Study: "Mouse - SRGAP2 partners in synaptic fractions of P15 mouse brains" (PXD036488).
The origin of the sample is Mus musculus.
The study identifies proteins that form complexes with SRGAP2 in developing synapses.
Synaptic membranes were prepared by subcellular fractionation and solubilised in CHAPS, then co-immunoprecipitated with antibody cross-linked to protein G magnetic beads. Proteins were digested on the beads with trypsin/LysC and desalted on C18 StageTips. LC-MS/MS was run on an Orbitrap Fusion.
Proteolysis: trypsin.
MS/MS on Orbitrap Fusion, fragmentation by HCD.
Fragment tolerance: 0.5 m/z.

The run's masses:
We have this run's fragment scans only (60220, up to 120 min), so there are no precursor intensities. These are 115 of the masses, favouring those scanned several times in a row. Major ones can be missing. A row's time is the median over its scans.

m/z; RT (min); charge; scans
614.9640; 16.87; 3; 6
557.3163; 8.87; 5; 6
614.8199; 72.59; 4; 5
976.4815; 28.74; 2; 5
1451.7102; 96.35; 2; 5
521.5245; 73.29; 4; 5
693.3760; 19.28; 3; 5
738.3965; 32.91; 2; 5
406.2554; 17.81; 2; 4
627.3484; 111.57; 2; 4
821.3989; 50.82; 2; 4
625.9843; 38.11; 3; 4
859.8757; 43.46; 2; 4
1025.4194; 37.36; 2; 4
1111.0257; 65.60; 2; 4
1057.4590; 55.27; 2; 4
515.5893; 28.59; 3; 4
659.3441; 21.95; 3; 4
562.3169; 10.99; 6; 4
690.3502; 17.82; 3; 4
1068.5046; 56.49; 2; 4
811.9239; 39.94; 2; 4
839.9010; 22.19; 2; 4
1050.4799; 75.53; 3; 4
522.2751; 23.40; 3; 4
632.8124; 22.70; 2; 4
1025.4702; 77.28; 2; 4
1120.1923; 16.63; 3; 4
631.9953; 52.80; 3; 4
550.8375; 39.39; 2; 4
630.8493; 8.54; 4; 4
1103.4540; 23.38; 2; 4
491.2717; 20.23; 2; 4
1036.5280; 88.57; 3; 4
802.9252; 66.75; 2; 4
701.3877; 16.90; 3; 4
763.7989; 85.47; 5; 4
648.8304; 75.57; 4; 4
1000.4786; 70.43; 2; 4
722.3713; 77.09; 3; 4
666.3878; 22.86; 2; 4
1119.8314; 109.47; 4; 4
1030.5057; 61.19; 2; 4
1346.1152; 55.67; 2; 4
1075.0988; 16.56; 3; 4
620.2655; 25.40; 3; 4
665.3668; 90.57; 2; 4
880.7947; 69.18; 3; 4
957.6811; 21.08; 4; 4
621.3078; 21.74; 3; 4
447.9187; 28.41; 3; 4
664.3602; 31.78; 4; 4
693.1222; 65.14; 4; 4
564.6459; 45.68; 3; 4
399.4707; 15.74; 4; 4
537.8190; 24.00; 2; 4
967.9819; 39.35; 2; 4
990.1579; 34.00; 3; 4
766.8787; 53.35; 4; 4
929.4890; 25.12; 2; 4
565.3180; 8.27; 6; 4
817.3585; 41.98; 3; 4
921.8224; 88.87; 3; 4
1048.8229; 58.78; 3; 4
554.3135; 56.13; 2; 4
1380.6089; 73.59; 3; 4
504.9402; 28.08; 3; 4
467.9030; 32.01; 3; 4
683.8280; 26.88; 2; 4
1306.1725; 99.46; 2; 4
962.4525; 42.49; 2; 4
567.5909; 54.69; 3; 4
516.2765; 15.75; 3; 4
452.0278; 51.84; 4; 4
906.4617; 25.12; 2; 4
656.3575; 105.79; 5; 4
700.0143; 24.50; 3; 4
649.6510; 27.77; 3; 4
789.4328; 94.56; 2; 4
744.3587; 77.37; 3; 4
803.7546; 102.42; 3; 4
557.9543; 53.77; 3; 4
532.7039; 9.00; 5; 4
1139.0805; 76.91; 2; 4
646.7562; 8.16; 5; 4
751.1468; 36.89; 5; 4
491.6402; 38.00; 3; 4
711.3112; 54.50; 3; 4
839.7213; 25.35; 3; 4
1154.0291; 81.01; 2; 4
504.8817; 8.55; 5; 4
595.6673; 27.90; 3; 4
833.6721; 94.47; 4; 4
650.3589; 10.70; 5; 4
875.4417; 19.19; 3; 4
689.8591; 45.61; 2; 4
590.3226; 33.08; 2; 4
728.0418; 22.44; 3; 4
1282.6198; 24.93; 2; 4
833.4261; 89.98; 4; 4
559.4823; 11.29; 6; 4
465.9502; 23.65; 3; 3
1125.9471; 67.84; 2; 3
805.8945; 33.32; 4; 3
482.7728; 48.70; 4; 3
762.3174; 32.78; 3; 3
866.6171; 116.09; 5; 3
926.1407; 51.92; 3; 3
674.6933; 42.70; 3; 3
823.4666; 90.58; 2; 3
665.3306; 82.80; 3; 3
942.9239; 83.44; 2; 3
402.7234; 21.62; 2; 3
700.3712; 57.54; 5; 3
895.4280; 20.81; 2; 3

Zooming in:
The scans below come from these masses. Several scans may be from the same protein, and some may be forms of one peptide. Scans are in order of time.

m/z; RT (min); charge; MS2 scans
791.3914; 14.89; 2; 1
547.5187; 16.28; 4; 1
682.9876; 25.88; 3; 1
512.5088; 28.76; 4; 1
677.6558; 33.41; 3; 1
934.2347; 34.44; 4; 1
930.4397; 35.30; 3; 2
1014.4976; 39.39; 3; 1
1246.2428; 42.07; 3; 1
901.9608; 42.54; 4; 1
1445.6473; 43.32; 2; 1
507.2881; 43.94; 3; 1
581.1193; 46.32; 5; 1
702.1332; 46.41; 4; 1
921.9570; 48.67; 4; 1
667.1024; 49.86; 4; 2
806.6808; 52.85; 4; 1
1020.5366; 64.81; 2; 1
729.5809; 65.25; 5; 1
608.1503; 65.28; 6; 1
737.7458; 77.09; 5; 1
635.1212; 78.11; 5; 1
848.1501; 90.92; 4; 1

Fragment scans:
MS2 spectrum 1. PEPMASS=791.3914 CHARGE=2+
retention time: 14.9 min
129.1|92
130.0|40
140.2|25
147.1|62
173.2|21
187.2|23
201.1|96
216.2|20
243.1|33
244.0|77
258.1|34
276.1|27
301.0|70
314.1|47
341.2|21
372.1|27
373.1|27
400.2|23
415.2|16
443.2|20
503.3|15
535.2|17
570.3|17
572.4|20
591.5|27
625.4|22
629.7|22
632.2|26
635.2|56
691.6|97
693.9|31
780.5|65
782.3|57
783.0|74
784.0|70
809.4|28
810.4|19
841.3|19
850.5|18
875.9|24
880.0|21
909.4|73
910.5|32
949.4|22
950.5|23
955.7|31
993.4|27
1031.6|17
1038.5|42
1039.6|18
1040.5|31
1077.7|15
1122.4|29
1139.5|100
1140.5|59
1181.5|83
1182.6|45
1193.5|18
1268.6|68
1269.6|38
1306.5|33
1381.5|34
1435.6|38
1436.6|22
Likeliest peptide: AEIETEYSRNLEK - 99%
Source protein: SLIT-ROBO Rho GTPase-activating protein 1 (Srgap1, Q91Z69)
Peak assignments: y1-H2O (129.1) | y1 (147.1) | a2 (173.2) | b2 (201.1) | y2 (276.1) | b3 (314.1) | y3-NH3 (372.1) | a4 (415.2) | b4 (443.2) | y4 (503.3) | y9^2 (570.3) | y11^2 (691.6) | parent-H2O^2 (782.3) | y7 (909.4) | y7 iso1 (910.5) | y8 (1038.5) | y8 iso1 (1039.6) | y9-NH3 (1122.4) | y9 (1139.5) | y9 iso1 (1140.5) | b10 (1193.5) | y10 (1268.6) | y10 iso1 (1269.6) | b11 (1306.5) | y11 (1381.5) | b12 (1435.6) | b12 iso1 (1436.6)

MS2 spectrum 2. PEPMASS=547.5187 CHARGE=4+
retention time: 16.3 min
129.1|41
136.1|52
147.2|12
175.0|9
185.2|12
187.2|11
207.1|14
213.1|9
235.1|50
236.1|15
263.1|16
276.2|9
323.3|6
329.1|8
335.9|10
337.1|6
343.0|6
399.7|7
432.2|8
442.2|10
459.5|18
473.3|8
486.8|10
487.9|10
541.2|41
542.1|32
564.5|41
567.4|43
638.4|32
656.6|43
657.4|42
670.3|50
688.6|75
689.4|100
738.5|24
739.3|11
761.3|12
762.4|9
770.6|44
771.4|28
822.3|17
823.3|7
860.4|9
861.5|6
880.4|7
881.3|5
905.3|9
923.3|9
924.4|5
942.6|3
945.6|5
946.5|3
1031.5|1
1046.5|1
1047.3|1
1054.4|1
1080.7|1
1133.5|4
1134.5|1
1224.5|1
Likeliest peptide: RSTSSSSETMSTFKPMVAPR - 99%
Source protein: SLIT-ROBO Rho GTPase-activating protein 1 (Srgap1, Q91Z69)
Peak assignments: a1 (129.1) | y1 (175.0) | y6^2 (335.9) | y3 (343.0) | y7^2 (399.7) | b4 (432.2) | y4 (442.2) | y8^2 (473.3) | y10^2 (567.4) | y6 (670.3) | b8 (822.3) | b8 iso1 (823.3) | b9-H2O (905.3) | b9 (923.3) | b9 iso1 (924.4) | y8 (945.6) | y8 iso1 (946.5) | y9 (1046.5) | b10 (1054.4) | y10 (1133.5) | y10 iso1 (1134.5)

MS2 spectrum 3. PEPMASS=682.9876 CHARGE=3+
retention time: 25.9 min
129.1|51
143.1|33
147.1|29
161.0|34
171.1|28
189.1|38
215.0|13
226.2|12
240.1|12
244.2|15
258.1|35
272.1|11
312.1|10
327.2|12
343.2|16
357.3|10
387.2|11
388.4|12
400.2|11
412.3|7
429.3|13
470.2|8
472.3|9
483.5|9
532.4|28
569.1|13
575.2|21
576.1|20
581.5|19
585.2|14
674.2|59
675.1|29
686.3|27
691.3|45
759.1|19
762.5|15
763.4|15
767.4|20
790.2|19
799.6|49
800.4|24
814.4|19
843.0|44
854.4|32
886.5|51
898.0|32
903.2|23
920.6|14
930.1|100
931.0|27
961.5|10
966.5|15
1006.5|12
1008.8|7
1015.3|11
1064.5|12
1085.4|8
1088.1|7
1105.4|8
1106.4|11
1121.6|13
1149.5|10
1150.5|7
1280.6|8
Likeliest peptide: STSSSSETMSTFKPM[+15.9949]VAPR - 99%
Source protein: SLIT-ROBO Rho GTPase-activating protein 1 (Srgap1, Q91Z69)
Peak assignments: a2 (161.0) | b2-H2O (171.1) | b2 (189.1) | b3-H2O (258.1) | y2 (272.1) | y3 (343.2) | y10^2 (575.2) | y6 (686.3) | y12^2 (691.3) | b8 (767.4) | y14^2 (799.6) | y7 (814.4) | y15^2 (843.0) | y16^2 (886.5) | b9 (898.0) | y17^2 (930.1) | y8 (961.5) | y10 (1149.5) | y10 iso1 (1150.5) | y11 (1280.6)

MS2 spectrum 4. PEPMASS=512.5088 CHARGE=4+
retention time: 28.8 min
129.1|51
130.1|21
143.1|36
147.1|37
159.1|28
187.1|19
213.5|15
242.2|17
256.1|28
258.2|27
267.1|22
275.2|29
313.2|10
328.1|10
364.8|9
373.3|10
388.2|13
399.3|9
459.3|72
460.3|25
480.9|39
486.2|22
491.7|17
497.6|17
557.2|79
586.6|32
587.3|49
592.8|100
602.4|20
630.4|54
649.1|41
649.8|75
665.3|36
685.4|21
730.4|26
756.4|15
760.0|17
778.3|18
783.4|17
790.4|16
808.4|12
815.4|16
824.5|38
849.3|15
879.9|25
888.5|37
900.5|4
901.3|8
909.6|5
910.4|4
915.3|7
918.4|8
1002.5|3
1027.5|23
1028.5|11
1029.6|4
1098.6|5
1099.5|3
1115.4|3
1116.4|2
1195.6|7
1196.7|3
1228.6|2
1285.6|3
Likeliest peptide: TGIQEMREALQEKEEQK - 99%
Source protein: Splicing factor 3B subunit 2 (Sf3b2, Q3UJB0)
Peak assignments: y1-H2O (129.1) | y1 (147.1) | b2 (159.1) | y2-NH3 (258.2) | y4^2 (267.1) | y2 (275.2) | y14^3 (592.8) | y15^3 (630.4) | y16^3 (649.8) | y12^2 (760.0) | y6 (790.4) | y13-H2O^2 (815.4) | y13^2 (824.5) | y14^2 (888.5) | y7-H2O (900.5) | y7-NH3 (901.3) | y7 (918.4)

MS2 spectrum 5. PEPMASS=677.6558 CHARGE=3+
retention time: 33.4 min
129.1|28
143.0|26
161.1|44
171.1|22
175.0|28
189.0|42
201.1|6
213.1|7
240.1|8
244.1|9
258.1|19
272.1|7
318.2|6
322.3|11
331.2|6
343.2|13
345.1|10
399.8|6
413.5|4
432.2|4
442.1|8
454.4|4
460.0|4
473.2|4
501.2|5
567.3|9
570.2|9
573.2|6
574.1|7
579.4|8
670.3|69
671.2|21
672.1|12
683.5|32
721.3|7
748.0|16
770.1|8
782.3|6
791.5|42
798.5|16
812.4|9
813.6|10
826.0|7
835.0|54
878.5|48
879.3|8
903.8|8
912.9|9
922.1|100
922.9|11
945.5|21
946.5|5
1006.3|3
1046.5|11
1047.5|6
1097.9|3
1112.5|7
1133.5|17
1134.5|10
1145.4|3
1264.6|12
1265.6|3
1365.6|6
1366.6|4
Compared with scan 3, the neutral mass is about 16.00 Da lighter. The peaks in common include scan 3's b2, y2 and y3. Moved by the same mass, divided by the ion's charge: scan 3's y6 to 670.3, y7 to 798.5, y8 to 945.5, y10 to 1133.5, y10^2 to 567.3.
Likeliest peptide: STSSSSETMSTFKPMVAPR - 99%
Source protein: SLIT-ROBO Rho GTPase-activating protein 1 (Srgap1, Q91Z69)
Peak assignments: a2 (161.1) | b2-H2O (171.1) | y1 (175.0) | b2 (189.0) | b3-H2O (258.1) | y2 (272.1) | y3 (343.2) | b4-H2O (345.1) | y7^2 (399.8) | b5-H2O (432.2) | y4 (442.1) | y8^2 (473.2) | y10^2 (567.3) | y5 (573.2) | y6 (670.3) | y6 iso1 (671.2) | y12^2 (683.5) | y13^2 (748.0) | y14^2 (791.5) | y7 (798.5) | y15-H2O^2 (826.0) | y15^2 (835.0) | y16^2 (878.5) | y17-H2O^2 (912.9) | y17^2 (922.1) | y8 (945.5) | y8 iso1 (946.5) | y9 (1046.5) | y9 iso1 (1047.5) | y10 (1133.5) | y10 iso1 (1134.5) | y11 (1264.6) | y11 iso1 (1265.6) | y12 (1365.6) | y12 iso1 (1366.6)

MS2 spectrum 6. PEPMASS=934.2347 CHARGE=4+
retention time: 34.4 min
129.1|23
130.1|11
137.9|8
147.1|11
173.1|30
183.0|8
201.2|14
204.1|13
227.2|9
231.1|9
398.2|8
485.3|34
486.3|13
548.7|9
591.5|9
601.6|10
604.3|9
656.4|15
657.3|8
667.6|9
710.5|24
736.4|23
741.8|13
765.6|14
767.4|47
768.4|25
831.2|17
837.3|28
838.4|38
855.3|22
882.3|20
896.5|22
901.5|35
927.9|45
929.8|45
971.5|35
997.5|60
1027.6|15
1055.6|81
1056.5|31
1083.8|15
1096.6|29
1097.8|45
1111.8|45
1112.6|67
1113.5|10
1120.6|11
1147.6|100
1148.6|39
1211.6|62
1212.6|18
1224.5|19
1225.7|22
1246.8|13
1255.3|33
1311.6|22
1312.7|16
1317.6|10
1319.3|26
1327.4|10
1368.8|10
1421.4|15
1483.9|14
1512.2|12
Likeliest peptide: SLDGAAAAESTDRSPRPTSAPAIAQSQVTEGPGAPIKK picked at isotope +1 - 90%
Source protein: Protein 4.1 (Epb41, P48193)
Peak assignments: y1 (147.1) | a2 (173.1) | b2-H2O (183.0) | b2 (201.2) | y4 (485.3) | y4 iso1 (486.3) | y11^2 (548.7) | y13^2 (656.4) | y7 (710.5) | b23^3 (741.8) | b24^3 (765.6) | y8 (767.4) | y8 iso1 (768.4) | b26^3 (837.3) | b10-H2O (855.3) | y26^3 (882.3) | y9 (896.5) | parent-H2O^4 (929.8) | b20^2 (971.5) | y10 (997.5) | b22^2 (1055.6) | b34^3 (1083.8) | y11 (1096.6) | b23^2 (1111.8) | b24^2 (1147.6) | b25^2 (1211.6) | b26^2 (1255.3) | y13 (1311.6) | y13 iso1 (1312.7) | b27^2 (1319.3) | b28^2 (1368.8) | b30^2 (1483.9) | b31^2 (1512.2)

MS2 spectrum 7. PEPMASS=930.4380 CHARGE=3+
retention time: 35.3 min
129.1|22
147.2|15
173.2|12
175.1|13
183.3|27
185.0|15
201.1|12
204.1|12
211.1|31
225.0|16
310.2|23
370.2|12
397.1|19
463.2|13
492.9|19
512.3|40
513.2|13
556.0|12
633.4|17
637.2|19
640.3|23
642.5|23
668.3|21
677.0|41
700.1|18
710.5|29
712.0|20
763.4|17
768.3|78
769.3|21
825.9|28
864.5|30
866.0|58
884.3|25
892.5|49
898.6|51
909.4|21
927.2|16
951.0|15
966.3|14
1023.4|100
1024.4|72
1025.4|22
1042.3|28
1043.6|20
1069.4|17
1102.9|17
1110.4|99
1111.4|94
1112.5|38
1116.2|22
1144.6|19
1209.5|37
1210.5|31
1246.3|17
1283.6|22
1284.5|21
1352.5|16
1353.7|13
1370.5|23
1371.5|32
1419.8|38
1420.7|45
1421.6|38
Likeliest peptide: SHSTGGLQDTGNQSPLVSPSAMSSSATGK - 90%
Source protein: Neuron navigator 3 (Nav3, Q80TN7)
Peak assignments: y1-H2O (129.1) | y2 (204.1) | b2 (225.0) | y5 (463.2) | b10^2 (492.9) | y7 (637.2) | b7 (640.3) | b13^2 (642.5) | b14-H2O^2 (677.0) | y15^2 (710.5) | y8 or b8 (768.3) | b18^2 (884.3) | y10-NH3 (909.4) | b10-H2O (966.3) | y11 (1023.4) | y11 iso1 (1024.4) | y12 (1110.4) | y13 (1209.5) | y13 iso1 (1210.5) | b13 or y27^2 (1283.6) | b14-H2O (1352.5) | b14-H2O iso1 (1353.7) | b14 (1370.5) | y15 (1419.8)

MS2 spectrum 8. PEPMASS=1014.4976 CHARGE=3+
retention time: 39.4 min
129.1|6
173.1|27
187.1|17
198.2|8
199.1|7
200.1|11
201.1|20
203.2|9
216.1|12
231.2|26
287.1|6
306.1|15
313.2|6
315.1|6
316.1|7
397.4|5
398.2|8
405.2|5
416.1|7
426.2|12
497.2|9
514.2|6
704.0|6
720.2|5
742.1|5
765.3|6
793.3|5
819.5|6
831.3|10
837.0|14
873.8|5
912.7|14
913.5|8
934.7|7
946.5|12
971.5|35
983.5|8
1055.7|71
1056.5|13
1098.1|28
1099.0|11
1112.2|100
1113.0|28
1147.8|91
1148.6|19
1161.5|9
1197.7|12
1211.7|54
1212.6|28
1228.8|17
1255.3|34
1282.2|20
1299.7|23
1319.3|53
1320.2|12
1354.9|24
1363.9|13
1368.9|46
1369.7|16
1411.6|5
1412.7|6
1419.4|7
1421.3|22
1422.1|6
Likeliest peptide: SLDGAAAAESTDRSPRPTSAPAIAQSQVTEG - 99%
Source protein: Protein 4.1 (Epb41, P48193)
Peak assignments: a2 (173.1) | y2-H2O or b4^2 (187.1) | b2 (201.1) | y3 (306.1) | b3 (316.1) | y4 (405.2) | a5 (416.1) | b5-H2O (426.2) | b6-H2O (497.2) | b16^2 (793.3) | a11 or b29^3 (946.5) | b20^2 (971.5) | b22^2 (1055.7) | b23^2 (1112.2) | b24^2 (1147.8) | b25^2 (1211.7) | y24^2 (1228.8) | b26^2 (1255.3) | y26^2 (1299.7) | b27^2 (1319.3) | y28-H2O^2 (1354.9) | y28^2 (1363.9) | b28^2 (1368.9) | b15-H2O (1411.6) | b29^2 (1419.4) | y29^2 (1421.3)

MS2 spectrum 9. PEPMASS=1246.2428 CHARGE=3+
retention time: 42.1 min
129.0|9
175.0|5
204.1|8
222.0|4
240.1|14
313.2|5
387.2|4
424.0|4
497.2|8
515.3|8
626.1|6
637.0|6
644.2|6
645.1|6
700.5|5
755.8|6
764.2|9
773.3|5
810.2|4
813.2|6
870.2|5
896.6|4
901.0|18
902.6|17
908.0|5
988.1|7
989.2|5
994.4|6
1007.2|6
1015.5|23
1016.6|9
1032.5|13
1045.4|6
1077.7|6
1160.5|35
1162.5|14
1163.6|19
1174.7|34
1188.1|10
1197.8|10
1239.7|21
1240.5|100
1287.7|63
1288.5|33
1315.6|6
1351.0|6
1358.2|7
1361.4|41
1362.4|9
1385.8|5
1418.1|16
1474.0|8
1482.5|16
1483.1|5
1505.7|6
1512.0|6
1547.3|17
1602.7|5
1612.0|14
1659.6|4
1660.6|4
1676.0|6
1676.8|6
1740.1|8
Likeliest peptide: KEKEEEELFPESERPEMLSEQEHMSISGSSAR picked at isotope +1 - 70%
Source protein: Poly(U)-binding-splicing factor PUF60 (Puf60, Q3UEB3), if the peptide is right
Peak assignments: y1 (175.0) | b2-H2O (240.1) | b6^2 (387.2) | b4-H2O (497.2) | b4 (515.3) | b5 (644.2) | y8 (764.2) | b6 (773.3) | y15^2 (810.2) | b7 (902.6) | y24^3 (908.0) | b8 (1015.5) | b8 iso1 (1016.6) | y10 (1032.5) | y30^3 (1160.5) | b9 (1162.5) | y21^2 (1174.7) | b31^3 (1188.1) | y23^2 (1287.7) | b21^2 (1288.5) | y24^2 (1361.4) | y25^2 (1418.1) | y26^2 (1482.5) | y14 (1505.7) | y29^2 (1676.0) | y30^2 (1740.1)

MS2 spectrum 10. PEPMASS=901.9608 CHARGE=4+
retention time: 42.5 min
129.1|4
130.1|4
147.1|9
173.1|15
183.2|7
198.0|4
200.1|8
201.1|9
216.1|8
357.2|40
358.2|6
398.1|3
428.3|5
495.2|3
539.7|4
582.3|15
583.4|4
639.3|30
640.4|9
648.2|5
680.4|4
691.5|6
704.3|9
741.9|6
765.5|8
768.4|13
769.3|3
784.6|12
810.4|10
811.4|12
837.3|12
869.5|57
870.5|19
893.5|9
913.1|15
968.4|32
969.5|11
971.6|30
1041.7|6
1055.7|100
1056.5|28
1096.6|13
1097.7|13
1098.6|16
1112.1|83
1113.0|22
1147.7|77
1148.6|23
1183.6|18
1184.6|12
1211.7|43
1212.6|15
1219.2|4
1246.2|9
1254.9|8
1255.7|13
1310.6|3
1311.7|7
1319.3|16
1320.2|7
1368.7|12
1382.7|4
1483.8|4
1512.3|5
Against scan 8, the neutral mass is about 563.34 Da heavier. Recurring here: that scan's b2, b20^2, b22^2, b23^2, b24^2, b25^2, b27^2 and b28^2. Moved by the same mass: that scan's y3 to 869.5 (y9 here), y4 to 968.4 (y10 here).
Likeliest peptide: SLDGAAAAESTDRSPRPTSAPAIAQSQVTEGPGAPIK - 99%
Source protein: Protein 4.1 (Epb41, P48193)
Peak assignments: y1-H2O (129.1) | y1-NH3 (130.1) | y1 (147.1) | a2 (173.1) | b2-H2O (183.2) | b2 (201.1) | y3 (357.2) | y3 iso1 (358.2) | y4 (428.3) | y6 (582.3) | y6 iso1 (583.4) | y7 (639.3) | y7 iso1 (640.4) | b22^3 (704.3) | b24^3 (765.5) | y8 (768.4) | y8 iso1 (769.3) | b26^3 (837.3) | y9 (869.5) | y9 iso1 (870.5) | b28^3 (913.1) | y10 (968.4) | y10 iso1 (969.5) | b20^2 (971.6) | b22^2 (1055.7) | y11 (1096.6) | b23^2 (1112.1) | b24^2 (1147.7) | y12 (1183.6) | y12 iso1 (1184.6) | b25^2 (1211.7) | b26-H2O^2 (1246.2) | y13 (1311.7) | b27^2 (1319.3) | b28^2 (1368.7) | y14 (1382.7) | b30^2 (1483.8) | b31^2 (1512.3)

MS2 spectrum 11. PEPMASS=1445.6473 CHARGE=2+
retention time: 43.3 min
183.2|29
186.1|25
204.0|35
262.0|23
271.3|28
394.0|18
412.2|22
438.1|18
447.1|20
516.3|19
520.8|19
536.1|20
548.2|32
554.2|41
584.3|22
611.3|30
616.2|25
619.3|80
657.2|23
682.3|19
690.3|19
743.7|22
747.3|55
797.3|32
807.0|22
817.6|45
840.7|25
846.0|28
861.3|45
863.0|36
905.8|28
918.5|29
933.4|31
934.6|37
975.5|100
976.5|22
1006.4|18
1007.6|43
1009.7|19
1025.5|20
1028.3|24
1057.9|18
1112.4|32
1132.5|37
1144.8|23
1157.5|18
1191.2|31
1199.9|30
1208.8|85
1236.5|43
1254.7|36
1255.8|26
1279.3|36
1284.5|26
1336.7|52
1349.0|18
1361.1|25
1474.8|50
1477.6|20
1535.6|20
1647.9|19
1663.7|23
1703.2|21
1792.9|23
Likeliest peptide: GPEGAAATAAGEDEGAAQGAAGFGEGAATGGASR - 99%
Source protein: GNAS complex locus (Gnas, A0A571BE38)
Peak assignments: y2 (262.0) | b5-H2O (394.0) | b5 (412.2) | y5 (447.1) | y6 (548.2) | b7 (554.2) | y7 (619.3) | y8 (690.3) | y9 (747.3) | b10 (797.3) | y11 (933.4) | b15 (1284.5) | y16 (1336.7) | y18 (1535.6) | y20 (1663.7) | y21 (1792.9)

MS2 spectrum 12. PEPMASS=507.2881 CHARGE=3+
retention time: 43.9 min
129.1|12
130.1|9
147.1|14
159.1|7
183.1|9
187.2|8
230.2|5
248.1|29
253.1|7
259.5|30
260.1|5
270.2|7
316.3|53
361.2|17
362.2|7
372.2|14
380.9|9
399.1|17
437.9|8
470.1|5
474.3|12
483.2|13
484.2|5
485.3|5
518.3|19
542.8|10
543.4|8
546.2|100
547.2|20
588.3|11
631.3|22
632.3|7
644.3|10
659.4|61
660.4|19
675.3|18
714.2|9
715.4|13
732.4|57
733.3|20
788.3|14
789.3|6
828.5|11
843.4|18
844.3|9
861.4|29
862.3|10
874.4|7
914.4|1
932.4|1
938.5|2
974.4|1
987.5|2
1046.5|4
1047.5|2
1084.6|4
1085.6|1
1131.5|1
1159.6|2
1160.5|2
Likeliest peptide: LREFLEGSNLITK - 99%
Source protein: SLIT-ROBO Rho GTPase-activating protein 1 (Srgap1, Q91Z69)
Peak assignments: y1-H2O (129.1) | y1 (147.1) | y2-H2O (230.2) | y2 (248.1) | b2-NH3 (253.1) | b2 (270.2) | y3 (361.2) | b3 (399.1) | y4 (474.3) | a4 (518.3) | b4 (546.2) | b4 iso1 (547.2) | y5 (588.3) | a5 (631.3) | b5 (659.4) | b5 iso1 (660.4) | y6 (675.3) | y7 (732.4) | y7 iso1 (733.3) | b6 (788.3) | b6 iso1 (789.3) | y8-H2O (843.4) | y8-H2O iso1 (844.3) | y8 (861.4) | y8 iso1 (862.3) | b8-H2O (914.4) | b8 (932.4) | y9 (974.4) | b9 (1046.5) | b9 iso1 (1047.5) | b10 (1159.6) | b10 iso1 (1160.5)

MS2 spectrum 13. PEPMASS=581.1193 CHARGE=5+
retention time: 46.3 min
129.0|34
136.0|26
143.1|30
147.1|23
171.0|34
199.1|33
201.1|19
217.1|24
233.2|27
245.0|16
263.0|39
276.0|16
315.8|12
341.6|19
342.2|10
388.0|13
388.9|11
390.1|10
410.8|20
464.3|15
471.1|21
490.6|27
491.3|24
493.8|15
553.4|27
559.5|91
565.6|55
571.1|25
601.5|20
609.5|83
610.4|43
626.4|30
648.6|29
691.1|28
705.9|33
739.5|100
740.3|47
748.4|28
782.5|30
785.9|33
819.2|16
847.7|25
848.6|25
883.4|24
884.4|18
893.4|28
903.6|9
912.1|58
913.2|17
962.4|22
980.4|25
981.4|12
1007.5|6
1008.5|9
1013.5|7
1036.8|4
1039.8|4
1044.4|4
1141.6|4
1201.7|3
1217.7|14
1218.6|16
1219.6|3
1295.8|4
Likeliest peptide: RLSTHSPFRTLNINGQVPTGDGPPLVK - 99%
Source protein: Protein 4.1 (Epb41, P48193)
Peak assignments: a1 or y1-H2O (129.0) | y1 (147.1) | y3-NH3 or b6^2 (342.2) | y5 (553.4) | b12^2 (705.9) | y8 (782.5) | y9 (883.4) | b16^2 (912.1) | y10 (980.4) | y10 iso1 (981.4)

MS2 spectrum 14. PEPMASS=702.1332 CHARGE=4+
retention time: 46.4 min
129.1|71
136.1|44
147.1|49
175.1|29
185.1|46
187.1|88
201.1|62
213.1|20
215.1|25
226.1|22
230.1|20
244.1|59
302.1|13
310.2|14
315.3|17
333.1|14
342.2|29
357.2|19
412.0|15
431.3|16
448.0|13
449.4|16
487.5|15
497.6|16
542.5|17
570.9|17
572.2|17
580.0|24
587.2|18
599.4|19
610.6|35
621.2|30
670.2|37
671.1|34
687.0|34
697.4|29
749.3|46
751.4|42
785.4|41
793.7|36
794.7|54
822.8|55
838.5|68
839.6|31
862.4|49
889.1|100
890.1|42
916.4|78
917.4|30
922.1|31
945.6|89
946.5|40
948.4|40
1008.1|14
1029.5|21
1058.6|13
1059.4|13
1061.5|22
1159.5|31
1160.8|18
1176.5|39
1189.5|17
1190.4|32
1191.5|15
Likeliest peptide: KPSGVGASTMITSSGATITSGSATLGKIPK - 99%
Source protein: Neuron navigator 3 (Nav3, Q80TN7)
Peak assignments: y1-H2O (129.1) | y1 (147.1) | b2 or y2-H2O (226.1) | y2 (244.1) | a4 (342.2) | y3 (357.2) | y5 (542.5) | y16^2 (751.4) | b9 (785.4) | y17^2 (794.7) | y18^2 (838.5) | y19^2 (889.1) | b10 (916.4) | b10 iso1 (917.4) | y20^2 (945.6) | b11 (1029.5) | y11 (1058.6) | y22^2 (1061.5) | y12 (1159.5) | a13 (1189.5)

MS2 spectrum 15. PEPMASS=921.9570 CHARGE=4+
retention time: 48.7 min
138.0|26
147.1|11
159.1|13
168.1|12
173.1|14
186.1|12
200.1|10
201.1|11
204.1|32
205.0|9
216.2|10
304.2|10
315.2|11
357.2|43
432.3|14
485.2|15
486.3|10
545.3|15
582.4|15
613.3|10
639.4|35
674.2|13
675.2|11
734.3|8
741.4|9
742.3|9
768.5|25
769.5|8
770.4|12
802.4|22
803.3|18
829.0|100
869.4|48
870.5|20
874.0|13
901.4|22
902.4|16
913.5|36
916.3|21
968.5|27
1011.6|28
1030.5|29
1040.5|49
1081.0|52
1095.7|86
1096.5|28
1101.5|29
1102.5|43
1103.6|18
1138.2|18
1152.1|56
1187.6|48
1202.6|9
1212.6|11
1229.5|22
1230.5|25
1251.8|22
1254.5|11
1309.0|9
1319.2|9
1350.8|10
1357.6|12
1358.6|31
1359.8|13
Likeliest peptide: SLDGAAAAESTDRS[+79.9663]PRPTSAPAIAQSQVTEGPGAPIK - 35%; SLDGAAAAESTDRSPRPTS[+79.9663]APAIAQSQVTEGPGAPIK - 20%; SLDGAAAAES[+79.9663]TDRSPRPTSAPAIAQSQVTEGPGAPIK - 5%; SLDGAAAAESTDRSPRPT[+79.9663]SAPAIAQSQVTEGPGAPIK - 5%
The fragments leave the site open.
Source protein: Protein 4.1 (Epb41, P48193), if the peptide is right
Peak assignments for the first candidate: y1 (147.1) | a2 (173.1) | b2 (201.1) | y3 (357.2) | y5 (485.2) | y6 (582.4) | y7 (639.4) | y8 (768.5) | y8 iso1 (769.5) | y9 (869.4) | y9 iso1 (870.5) | y10 (968.5) | b20^2 (1011.6) | b22^2 (1095.7) | y11 (1096.5) | b23^2 (1152.1) | b24^2 (1187.6) | b25-H3PO4^2 (1202.6) | b25^2 (1251.8)

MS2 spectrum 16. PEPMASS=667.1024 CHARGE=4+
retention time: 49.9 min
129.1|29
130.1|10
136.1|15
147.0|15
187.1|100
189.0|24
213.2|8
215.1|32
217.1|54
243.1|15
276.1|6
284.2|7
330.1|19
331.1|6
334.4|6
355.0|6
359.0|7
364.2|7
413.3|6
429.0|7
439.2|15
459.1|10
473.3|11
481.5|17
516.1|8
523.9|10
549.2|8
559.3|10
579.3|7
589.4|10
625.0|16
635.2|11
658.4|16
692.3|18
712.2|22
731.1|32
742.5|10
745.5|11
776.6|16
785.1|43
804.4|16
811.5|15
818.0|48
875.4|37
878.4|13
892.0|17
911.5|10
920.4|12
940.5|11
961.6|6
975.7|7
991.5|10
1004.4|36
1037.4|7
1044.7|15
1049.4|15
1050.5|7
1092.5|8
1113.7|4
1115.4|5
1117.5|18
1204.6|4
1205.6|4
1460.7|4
Likeliest peptide: TIIIHHETIFPDAKELDGPVYEK - 99%
Source protein: SLIT-ROBO Rho GTPase-activating protein 1 (Srgap1, Q91Z69)
Peak assignments: y1-H2O (129.1) | imm. Y (136.1) | y1 (147.0) | a2 (187.1) | b2 (215.1) | y2 (276.1) | a4 (413.3) | y3 (439.2) | b8^2 or b12^3 (473.3) | y10^2 (589.4) | y11^2 (625.0) | y5 (635.2) | y6 (692.3) | y13^2 (731.1) | y19^3 (742.5) | y14^2 (804.4) | y21^3 (818.0) | y16^2 (911.5) | y8 (920.4) | y18^2 (1044.7) | y9 (1049.4) | y9 iso1 (1050.5) | b10 (1205.6) | y13 (1460.7)

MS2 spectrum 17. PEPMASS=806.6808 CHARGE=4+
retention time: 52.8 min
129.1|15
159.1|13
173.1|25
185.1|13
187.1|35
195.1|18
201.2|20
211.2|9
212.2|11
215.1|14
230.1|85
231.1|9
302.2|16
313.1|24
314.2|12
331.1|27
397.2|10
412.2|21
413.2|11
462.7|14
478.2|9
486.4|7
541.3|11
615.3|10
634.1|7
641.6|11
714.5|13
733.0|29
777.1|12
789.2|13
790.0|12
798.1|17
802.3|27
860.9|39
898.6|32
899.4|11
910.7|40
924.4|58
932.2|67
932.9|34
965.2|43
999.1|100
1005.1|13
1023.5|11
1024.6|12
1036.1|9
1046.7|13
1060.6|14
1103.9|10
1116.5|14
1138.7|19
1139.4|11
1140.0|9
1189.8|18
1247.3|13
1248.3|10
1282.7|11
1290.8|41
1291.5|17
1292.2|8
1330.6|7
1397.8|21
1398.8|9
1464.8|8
Likeliest peptide: TQTVTISDTANAVKSEIPTKDVPIVHTETK - 99%
Source protein: Protein 4.1 (Epb41, P48193)
Peak assignments: y1-H2O (129.1) | b2-H2O (212.2) | b2 (230.1) | b3-H2O (313.1) | b3 (331.1) | b4-H2O (412.2) | y8^2 (462.7) | y4 (478.2) | y5 (615.3) | y11^2 (634.1) | y17^3 (641.6) | y6 (714.5) | y13^2 (733.0) | parent-H2O^4 (802.3) | y24^3 (860.9) | y25^3 (898.6) | y8 (924.4) | y26^3 (932.2) | y27^3 (965.2) | y28^3 (999.1) | y9 (1023.5) | y19^2 (1046.7) | y20^2 (1103.9) | y10 (1138.7) | y22^2 (1189.8) | y24^2 (1290.8) | y26^2 (1397.8) | y13 (1464.8)

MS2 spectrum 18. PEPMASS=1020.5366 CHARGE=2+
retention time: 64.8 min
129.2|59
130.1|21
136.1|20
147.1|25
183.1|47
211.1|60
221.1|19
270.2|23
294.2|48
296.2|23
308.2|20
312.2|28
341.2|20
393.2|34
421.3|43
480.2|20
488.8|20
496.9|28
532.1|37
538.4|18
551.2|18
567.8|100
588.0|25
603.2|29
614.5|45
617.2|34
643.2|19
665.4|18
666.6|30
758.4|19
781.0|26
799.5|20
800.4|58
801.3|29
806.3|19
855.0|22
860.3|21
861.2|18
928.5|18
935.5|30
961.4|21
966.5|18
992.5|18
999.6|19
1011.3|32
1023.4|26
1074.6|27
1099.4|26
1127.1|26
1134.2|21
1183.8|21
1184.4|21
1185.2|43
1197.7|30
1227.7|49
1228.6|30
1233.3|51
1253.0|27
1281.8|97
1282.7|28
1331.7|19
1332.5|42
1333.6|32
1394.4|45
Likeliest peptide: ARNEYLLTLEATNASVFK - 90%
Source protein: SLIT-ROBO Rho GTPase-activating protein 1 (Srgap1, Q91Z69)
Peak assignments: y1-H2O (129.2) | imm. Y (136.1) | y1 (147.1) | b2-NH3 (211.1) | y2 (294.2) | y3 (393.2) | y4 (480.2) | y5 (551.2) | b5-NH3 (617.2) | y6 (665.4) | b14^2 (781.0) | b7 (860.3) | b8 (961.4) | y9 (966.5) | parent-H2O^2 (1011.3) | b9 (1074.6)

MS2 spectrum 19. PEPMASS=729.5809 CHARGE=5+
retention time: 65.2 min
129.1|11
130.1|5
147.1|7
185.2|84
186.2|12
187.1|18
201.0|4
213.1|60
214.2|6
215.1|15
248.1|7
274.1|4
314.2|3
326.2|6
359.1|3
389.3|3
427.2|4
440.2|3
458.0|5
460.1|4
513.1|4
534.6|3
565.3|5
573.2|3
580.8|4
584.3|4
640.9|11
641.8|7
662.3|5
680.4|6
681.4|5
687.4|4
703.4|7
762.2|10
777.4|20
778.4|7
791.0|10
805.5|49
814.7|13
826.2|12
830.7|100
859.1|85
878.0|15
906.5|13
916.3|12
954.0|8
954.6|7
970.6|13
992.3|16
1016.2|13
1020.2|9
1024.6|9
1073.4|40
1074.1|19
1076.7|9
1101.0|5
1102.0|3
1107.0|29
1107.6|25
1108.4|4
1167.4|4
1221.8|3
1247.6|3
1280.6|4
Likeliest peptide: IVITGDADIDHDQVLVQAIKEAKEQHPDMSVTK - 99%
Source protein: Protein 4.1 (Epb41, P48193)
Peak assignments: y1-H2O (129.1) | y1 (147.1) | a2 (185.2) | b2 (213.1) | y2 (248.1) | b3 (326.2) | y7^2 (389.3) | b4 (427.2) | y8^2 (458.0) | y5 (565.3) | y6-H2O (662.3) | y6 (680.4) | y7 (777.4) | y7 iso1 (778.4) | y14^2 (814.7) | y23^3 (878.0) | y16^2 (906.5) | y24^3 (916.3) | y25^3 (954.0) | y17^2 (970.6) | y26^3 (992.3) | y27^3 (1016.2) | y18^2 (1020.2) | y9-H2O (1024.6) | b20^2 or y29^3 (1073.4) | y19^2 (1076.7) | y30^3 (1107.0)

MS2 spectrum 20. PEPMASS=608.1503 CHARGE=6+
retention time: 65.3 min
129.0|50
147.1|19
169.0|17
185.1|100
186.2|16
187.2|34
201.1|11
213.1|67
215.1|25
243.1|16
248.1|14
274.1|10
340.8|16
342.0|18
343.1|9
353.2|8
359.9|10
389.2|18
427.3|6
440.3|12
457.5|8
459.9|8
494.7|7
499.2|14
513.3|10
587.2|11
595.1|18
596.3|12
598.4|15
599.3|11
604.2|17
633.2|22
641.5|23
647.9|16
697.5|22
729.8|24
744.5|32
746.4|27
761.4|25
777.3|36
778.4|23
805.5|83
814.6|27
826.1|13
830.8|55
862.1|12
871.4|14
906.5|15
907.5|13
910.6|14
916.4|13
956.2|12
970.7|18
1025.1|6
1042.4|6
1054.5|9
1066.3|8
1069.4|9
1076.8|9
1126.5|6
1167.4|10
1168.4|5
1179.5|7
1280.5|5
The same neutral mass as scan 19, at another charge and at about the same time. Recurring here: scan 19's y1, y2, y7, y7^2, y14^2, y16^2, y17^2 and y19^2.
Likeliest peptide: IVITGDADIDHDQVLVQAIKEAKEQHPDMSVTK - 99%
Source protein: Protein 4.1 (Epb41, P48193)
Peak assignments: y1-H2O (129.0) | y1 (147.1) | a2 (185.1) | b2 (213.1) | y2 (248.1) | y6^2 (340.8) | y7^2 (389.2) | b4 (427.3) | b12^2 (633.2) | b13^2 (697.5) | y7 (777.3) | y7 iso1 (778.4) | y14^2 (814.6) | y16^2 (906.5) | y17^2 (970.7) | y9 (1042.4) | y28^3 (1054.5) | y19^2 (1076.8) | y20^2 (1126.5)

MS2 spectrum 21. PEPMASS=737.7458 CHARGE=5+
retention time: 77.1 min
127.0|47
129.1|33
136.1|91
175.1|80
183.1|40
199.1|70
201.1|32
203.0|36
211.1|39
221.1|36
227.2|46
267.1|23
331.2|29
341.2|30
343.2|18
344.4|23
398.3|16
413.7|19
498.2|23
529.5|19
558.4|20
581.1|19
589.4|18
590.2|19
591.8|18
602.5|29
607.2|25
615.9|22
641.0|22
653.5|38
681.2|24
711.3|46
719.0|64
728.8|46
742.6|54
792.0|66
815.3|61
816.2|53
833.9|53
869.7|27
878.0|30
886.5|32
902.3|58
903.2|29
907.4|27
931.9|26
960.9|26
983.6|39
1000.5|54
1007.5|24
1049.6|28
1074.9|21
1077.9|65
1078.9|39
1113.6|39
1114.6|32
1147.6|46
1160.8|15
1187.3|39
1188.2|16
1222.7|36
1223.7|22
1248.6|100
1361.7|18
Likeliest peptide: AMAGDTSLSENYAFAGMYHVFDQHVDEAVPRVR picked at isotope +1 - 55%; AMAGDTSLSEN[+0.9840]YAFAGMYHVFDQHVDEAVPRVR - 45%
A deamidated peptide is hard to tell from a heavier isotope of the unmodified one.
Source protein: WD repeat-containing protein 13 (Wdr13, Q91V09)
Peak assignments for the first candidate: imm. Y (136.1) | y1 (175.1) | b2 (203.0) | b4 (331.2) | y7^2 (413.7) | y10^2 (589.4) | y11^2 (653.5) | y18^3 (719.0) | y20^3 (792.0) | b18-H2O^2 (931.9) | y17^2 (1049.6) | y18^2 (1077.9) | y19^2 (1113.6) | y20^2 (1187.3) | y21^2 (1222.7)

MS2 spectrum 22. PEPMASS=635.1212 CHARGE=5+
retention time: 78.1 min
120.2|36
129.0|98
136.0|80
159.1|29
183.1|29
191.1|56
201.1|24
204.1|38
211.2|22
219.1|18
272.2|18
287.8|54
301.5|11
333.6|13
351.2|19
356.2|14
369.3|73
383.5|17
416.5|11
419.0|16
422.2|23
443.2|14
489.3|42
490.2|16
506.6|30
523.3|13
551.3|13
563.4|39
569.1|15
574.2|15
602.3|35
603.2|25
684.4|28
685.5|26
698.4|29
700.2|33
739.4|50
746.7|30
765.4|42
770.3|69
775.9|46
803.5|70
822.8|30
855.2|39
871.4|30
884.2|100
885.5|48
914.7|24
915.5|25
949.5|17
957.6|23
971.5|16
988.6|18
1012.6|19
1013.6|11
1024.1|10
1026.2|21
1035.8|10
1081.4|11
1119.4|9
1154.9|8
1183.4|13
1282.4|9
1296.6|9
Likeliest peptide: AFNRIYVASVHQDLSDDDIKSVFEAFGK - 99%
Source protein: Poly(U)-binding-splicing factor PUF60 (Puf60, Q3UEB3)
Peak assignments: imm. F (120.2) | y1-H2O (129.0) | imm. Y (136.0) | a2 (191.1) | b2-H2O (201.1) | y2 (204.1) | b2 (219.1) | y3 (351.2) | b6^2 (383.5) | y4 (422.2) | b4 (489.3) | b4 iso1 (490.2) | y5 (551.3) | y10^2 (563.4) | b5 (602.3) | y18^3 (684.4) | y6 (698.4) | y20^3 (746.7) | b6 (765.4) | y21^3 or y14-H2O^2 (770.3) | y17^2 or b17-H2O^2 (957.6) | y9 (1012.6) | y9 iso1 (1013.6) | b18^2 (1024.1) | y18^2 (1026.2) | y20^2 (1119.4) | y21^2 (1154.9)

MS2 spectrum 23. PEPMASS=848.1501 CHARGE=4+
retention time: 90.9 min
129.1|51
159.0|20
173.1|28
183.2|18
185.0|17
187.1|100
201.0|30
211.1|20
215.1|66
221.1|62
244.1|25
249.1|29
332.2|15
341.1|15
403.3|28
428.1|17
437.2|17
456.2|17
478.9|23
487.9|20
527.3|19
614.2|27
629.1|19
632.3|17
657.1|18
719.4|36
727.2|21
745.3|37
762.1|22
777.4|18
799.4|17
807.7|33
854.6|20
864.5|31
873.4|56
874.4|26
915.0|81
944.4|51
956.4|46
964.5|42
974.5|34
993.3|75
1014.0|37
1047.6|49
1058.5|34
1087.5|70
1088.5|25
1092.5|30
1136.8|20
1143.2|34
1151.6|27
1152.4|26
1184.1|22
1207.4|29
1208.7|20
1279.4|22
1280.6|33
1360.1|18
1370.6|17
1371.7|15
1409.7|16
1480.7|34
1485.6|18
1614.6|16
Likeliest peptide: KTTEATLQTIQDMVTIEDYDVSECFQHSR picked at isotope +1 - 99%
Source protein: SLIT-ROBO Rho GTPase-activating protein 1 (Srgap1, Q91Z69)
Peak assignments: y2-H2O (244.1) | b8^2 (437.2) | b9^2 (487.9) | y4 (527.3) | b6-H2O (614.2) | b6 (632.3) | b7 (745.3) | y6 (777.4) | y13^2 (807.7) | y14^2 (864.5) | b8 (873.4) | b8 iso1 (874.4) | y15^2 (915.0) | b9-H2O (956.4) | y16^2 (964.5) | b9 (974.5) | y8 (993.3) | b10 or y18^2 (1087.5) | y9 (1092.5) | y19^2 (1151.6) | y10 (1207.4) | y11 (1370.6) | y11 iso1 (1371.7) | y12 (1485.6) | y13 (1614.6)

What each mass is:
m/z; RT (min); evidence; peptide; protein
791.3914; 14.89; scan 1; AEIETEYSRNLEK; Srgap1
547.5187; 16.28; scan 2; RSTSSSSETMSTFKPMVAPR; Srgap1
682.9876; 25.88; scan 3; STSSSSETMSTFKPM[+15.9949]VAPR; Srgap1
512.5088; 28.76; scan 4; TGIQEMREALQEKEEQK; Sf3b2
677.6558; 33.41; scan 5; STSSSSETMSTFKPMVAPR; Srgap1
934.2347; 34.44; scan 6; SLDGAAAAESTDRSPRPTSAPAIAQSQVTEGPGAPIKK picked at isotope +1; Epb41
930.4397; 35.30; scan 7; SHSTGGLQDTGNQSPLVSPSAMSSSATGK; Nav3
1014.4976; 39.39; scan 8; SLDGAAAAESTDRSPRPTSAPAIAQSQVTEG; Epb41
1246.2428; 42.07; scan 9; KEKEEEELFPESERPEMLSEQEHMSISGSSAR picked at isotope +1 (uncertain); Puf60, if the peptide is right
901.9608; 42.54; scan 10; SLDGAAAAESTDRSPRPTSAPAIAQSQVTEGPGAPIK; Epb41
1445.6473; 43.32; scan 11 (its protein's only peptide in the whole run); GPEGAAATAAGEDEGAAQGAAGFGEGAATGGASR; Gnas (rests on one peptide)
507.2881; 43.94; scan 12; LREFLEGSNLITK; Srgap1
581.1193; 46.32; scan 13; RLSTHSPFRTLNINGQVPTGDGPPLVK; Epb41
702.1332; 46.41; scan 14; KPSGVGASTMITSSGATITSGSATLGKIPK; Nav3
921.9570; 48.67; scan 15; SLDGAAAAESTDRS[+79.9663]PRPTSAPAIAQSQVTEGPGAPIK (only a guess); Epb41, if the peptide is right
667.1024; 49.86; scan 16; TIIIHHETIFPDAKELDGPVYEK; Srgap1
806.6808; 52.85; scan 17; TQTVTISDTANAVKSEIPTKDVPIVHTETK; Epb41
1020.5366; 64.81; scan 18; ARNEYLLTLEATNASVFK; Srgap1
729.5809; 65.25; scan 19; IVITGDADIDHDQVLVQAIKEAKEQHPDMSVTK; Epb41
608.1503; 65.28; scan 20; IVITGDADIDHDQVLVQAIKEAKEQHPDMSVTK; Epb41
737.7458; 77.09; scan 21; AMAGDTSLSENYAFAGMYHVFDQHVDEAVPRVR picked at isotope +1 (uncertain); Wdr13
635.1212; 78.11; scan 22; AFNRIYVASVHQDLSDDDIKSVFEAFGK; Puf60
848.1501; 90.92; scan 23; KTTEATLQTIQDMVTIEDYDVSECFQHSR picked at isotope +1; Srgap1

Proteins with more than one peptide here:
- Scans 1, 2, 3, 5, 12, 16, 18 and 23: 7 peptides of SLIT-ROBO Rho GTPase-activating protein 1 (Srgap1, Q91Z69). These scans cover residues 57-69, 239-256, 378-406, 443-455, 662-684 and 1003-1022 of its 1062 residues.
- Scans 6, 8, 10, 13, 17, 19 and 20: 6 peptides of Protein 4.1 (Epb41, P48193). These scans cover residues 543-580, 701-757 and 814-846 of its 858 residues. Scan 15 may belong here too.
- Scans 7 and 14: 2 peptides of Neuron navigator 3 (Nav3, Q80TN7). These scans cover residues 1072-1101 and 1449-1477 of its 2359 residues.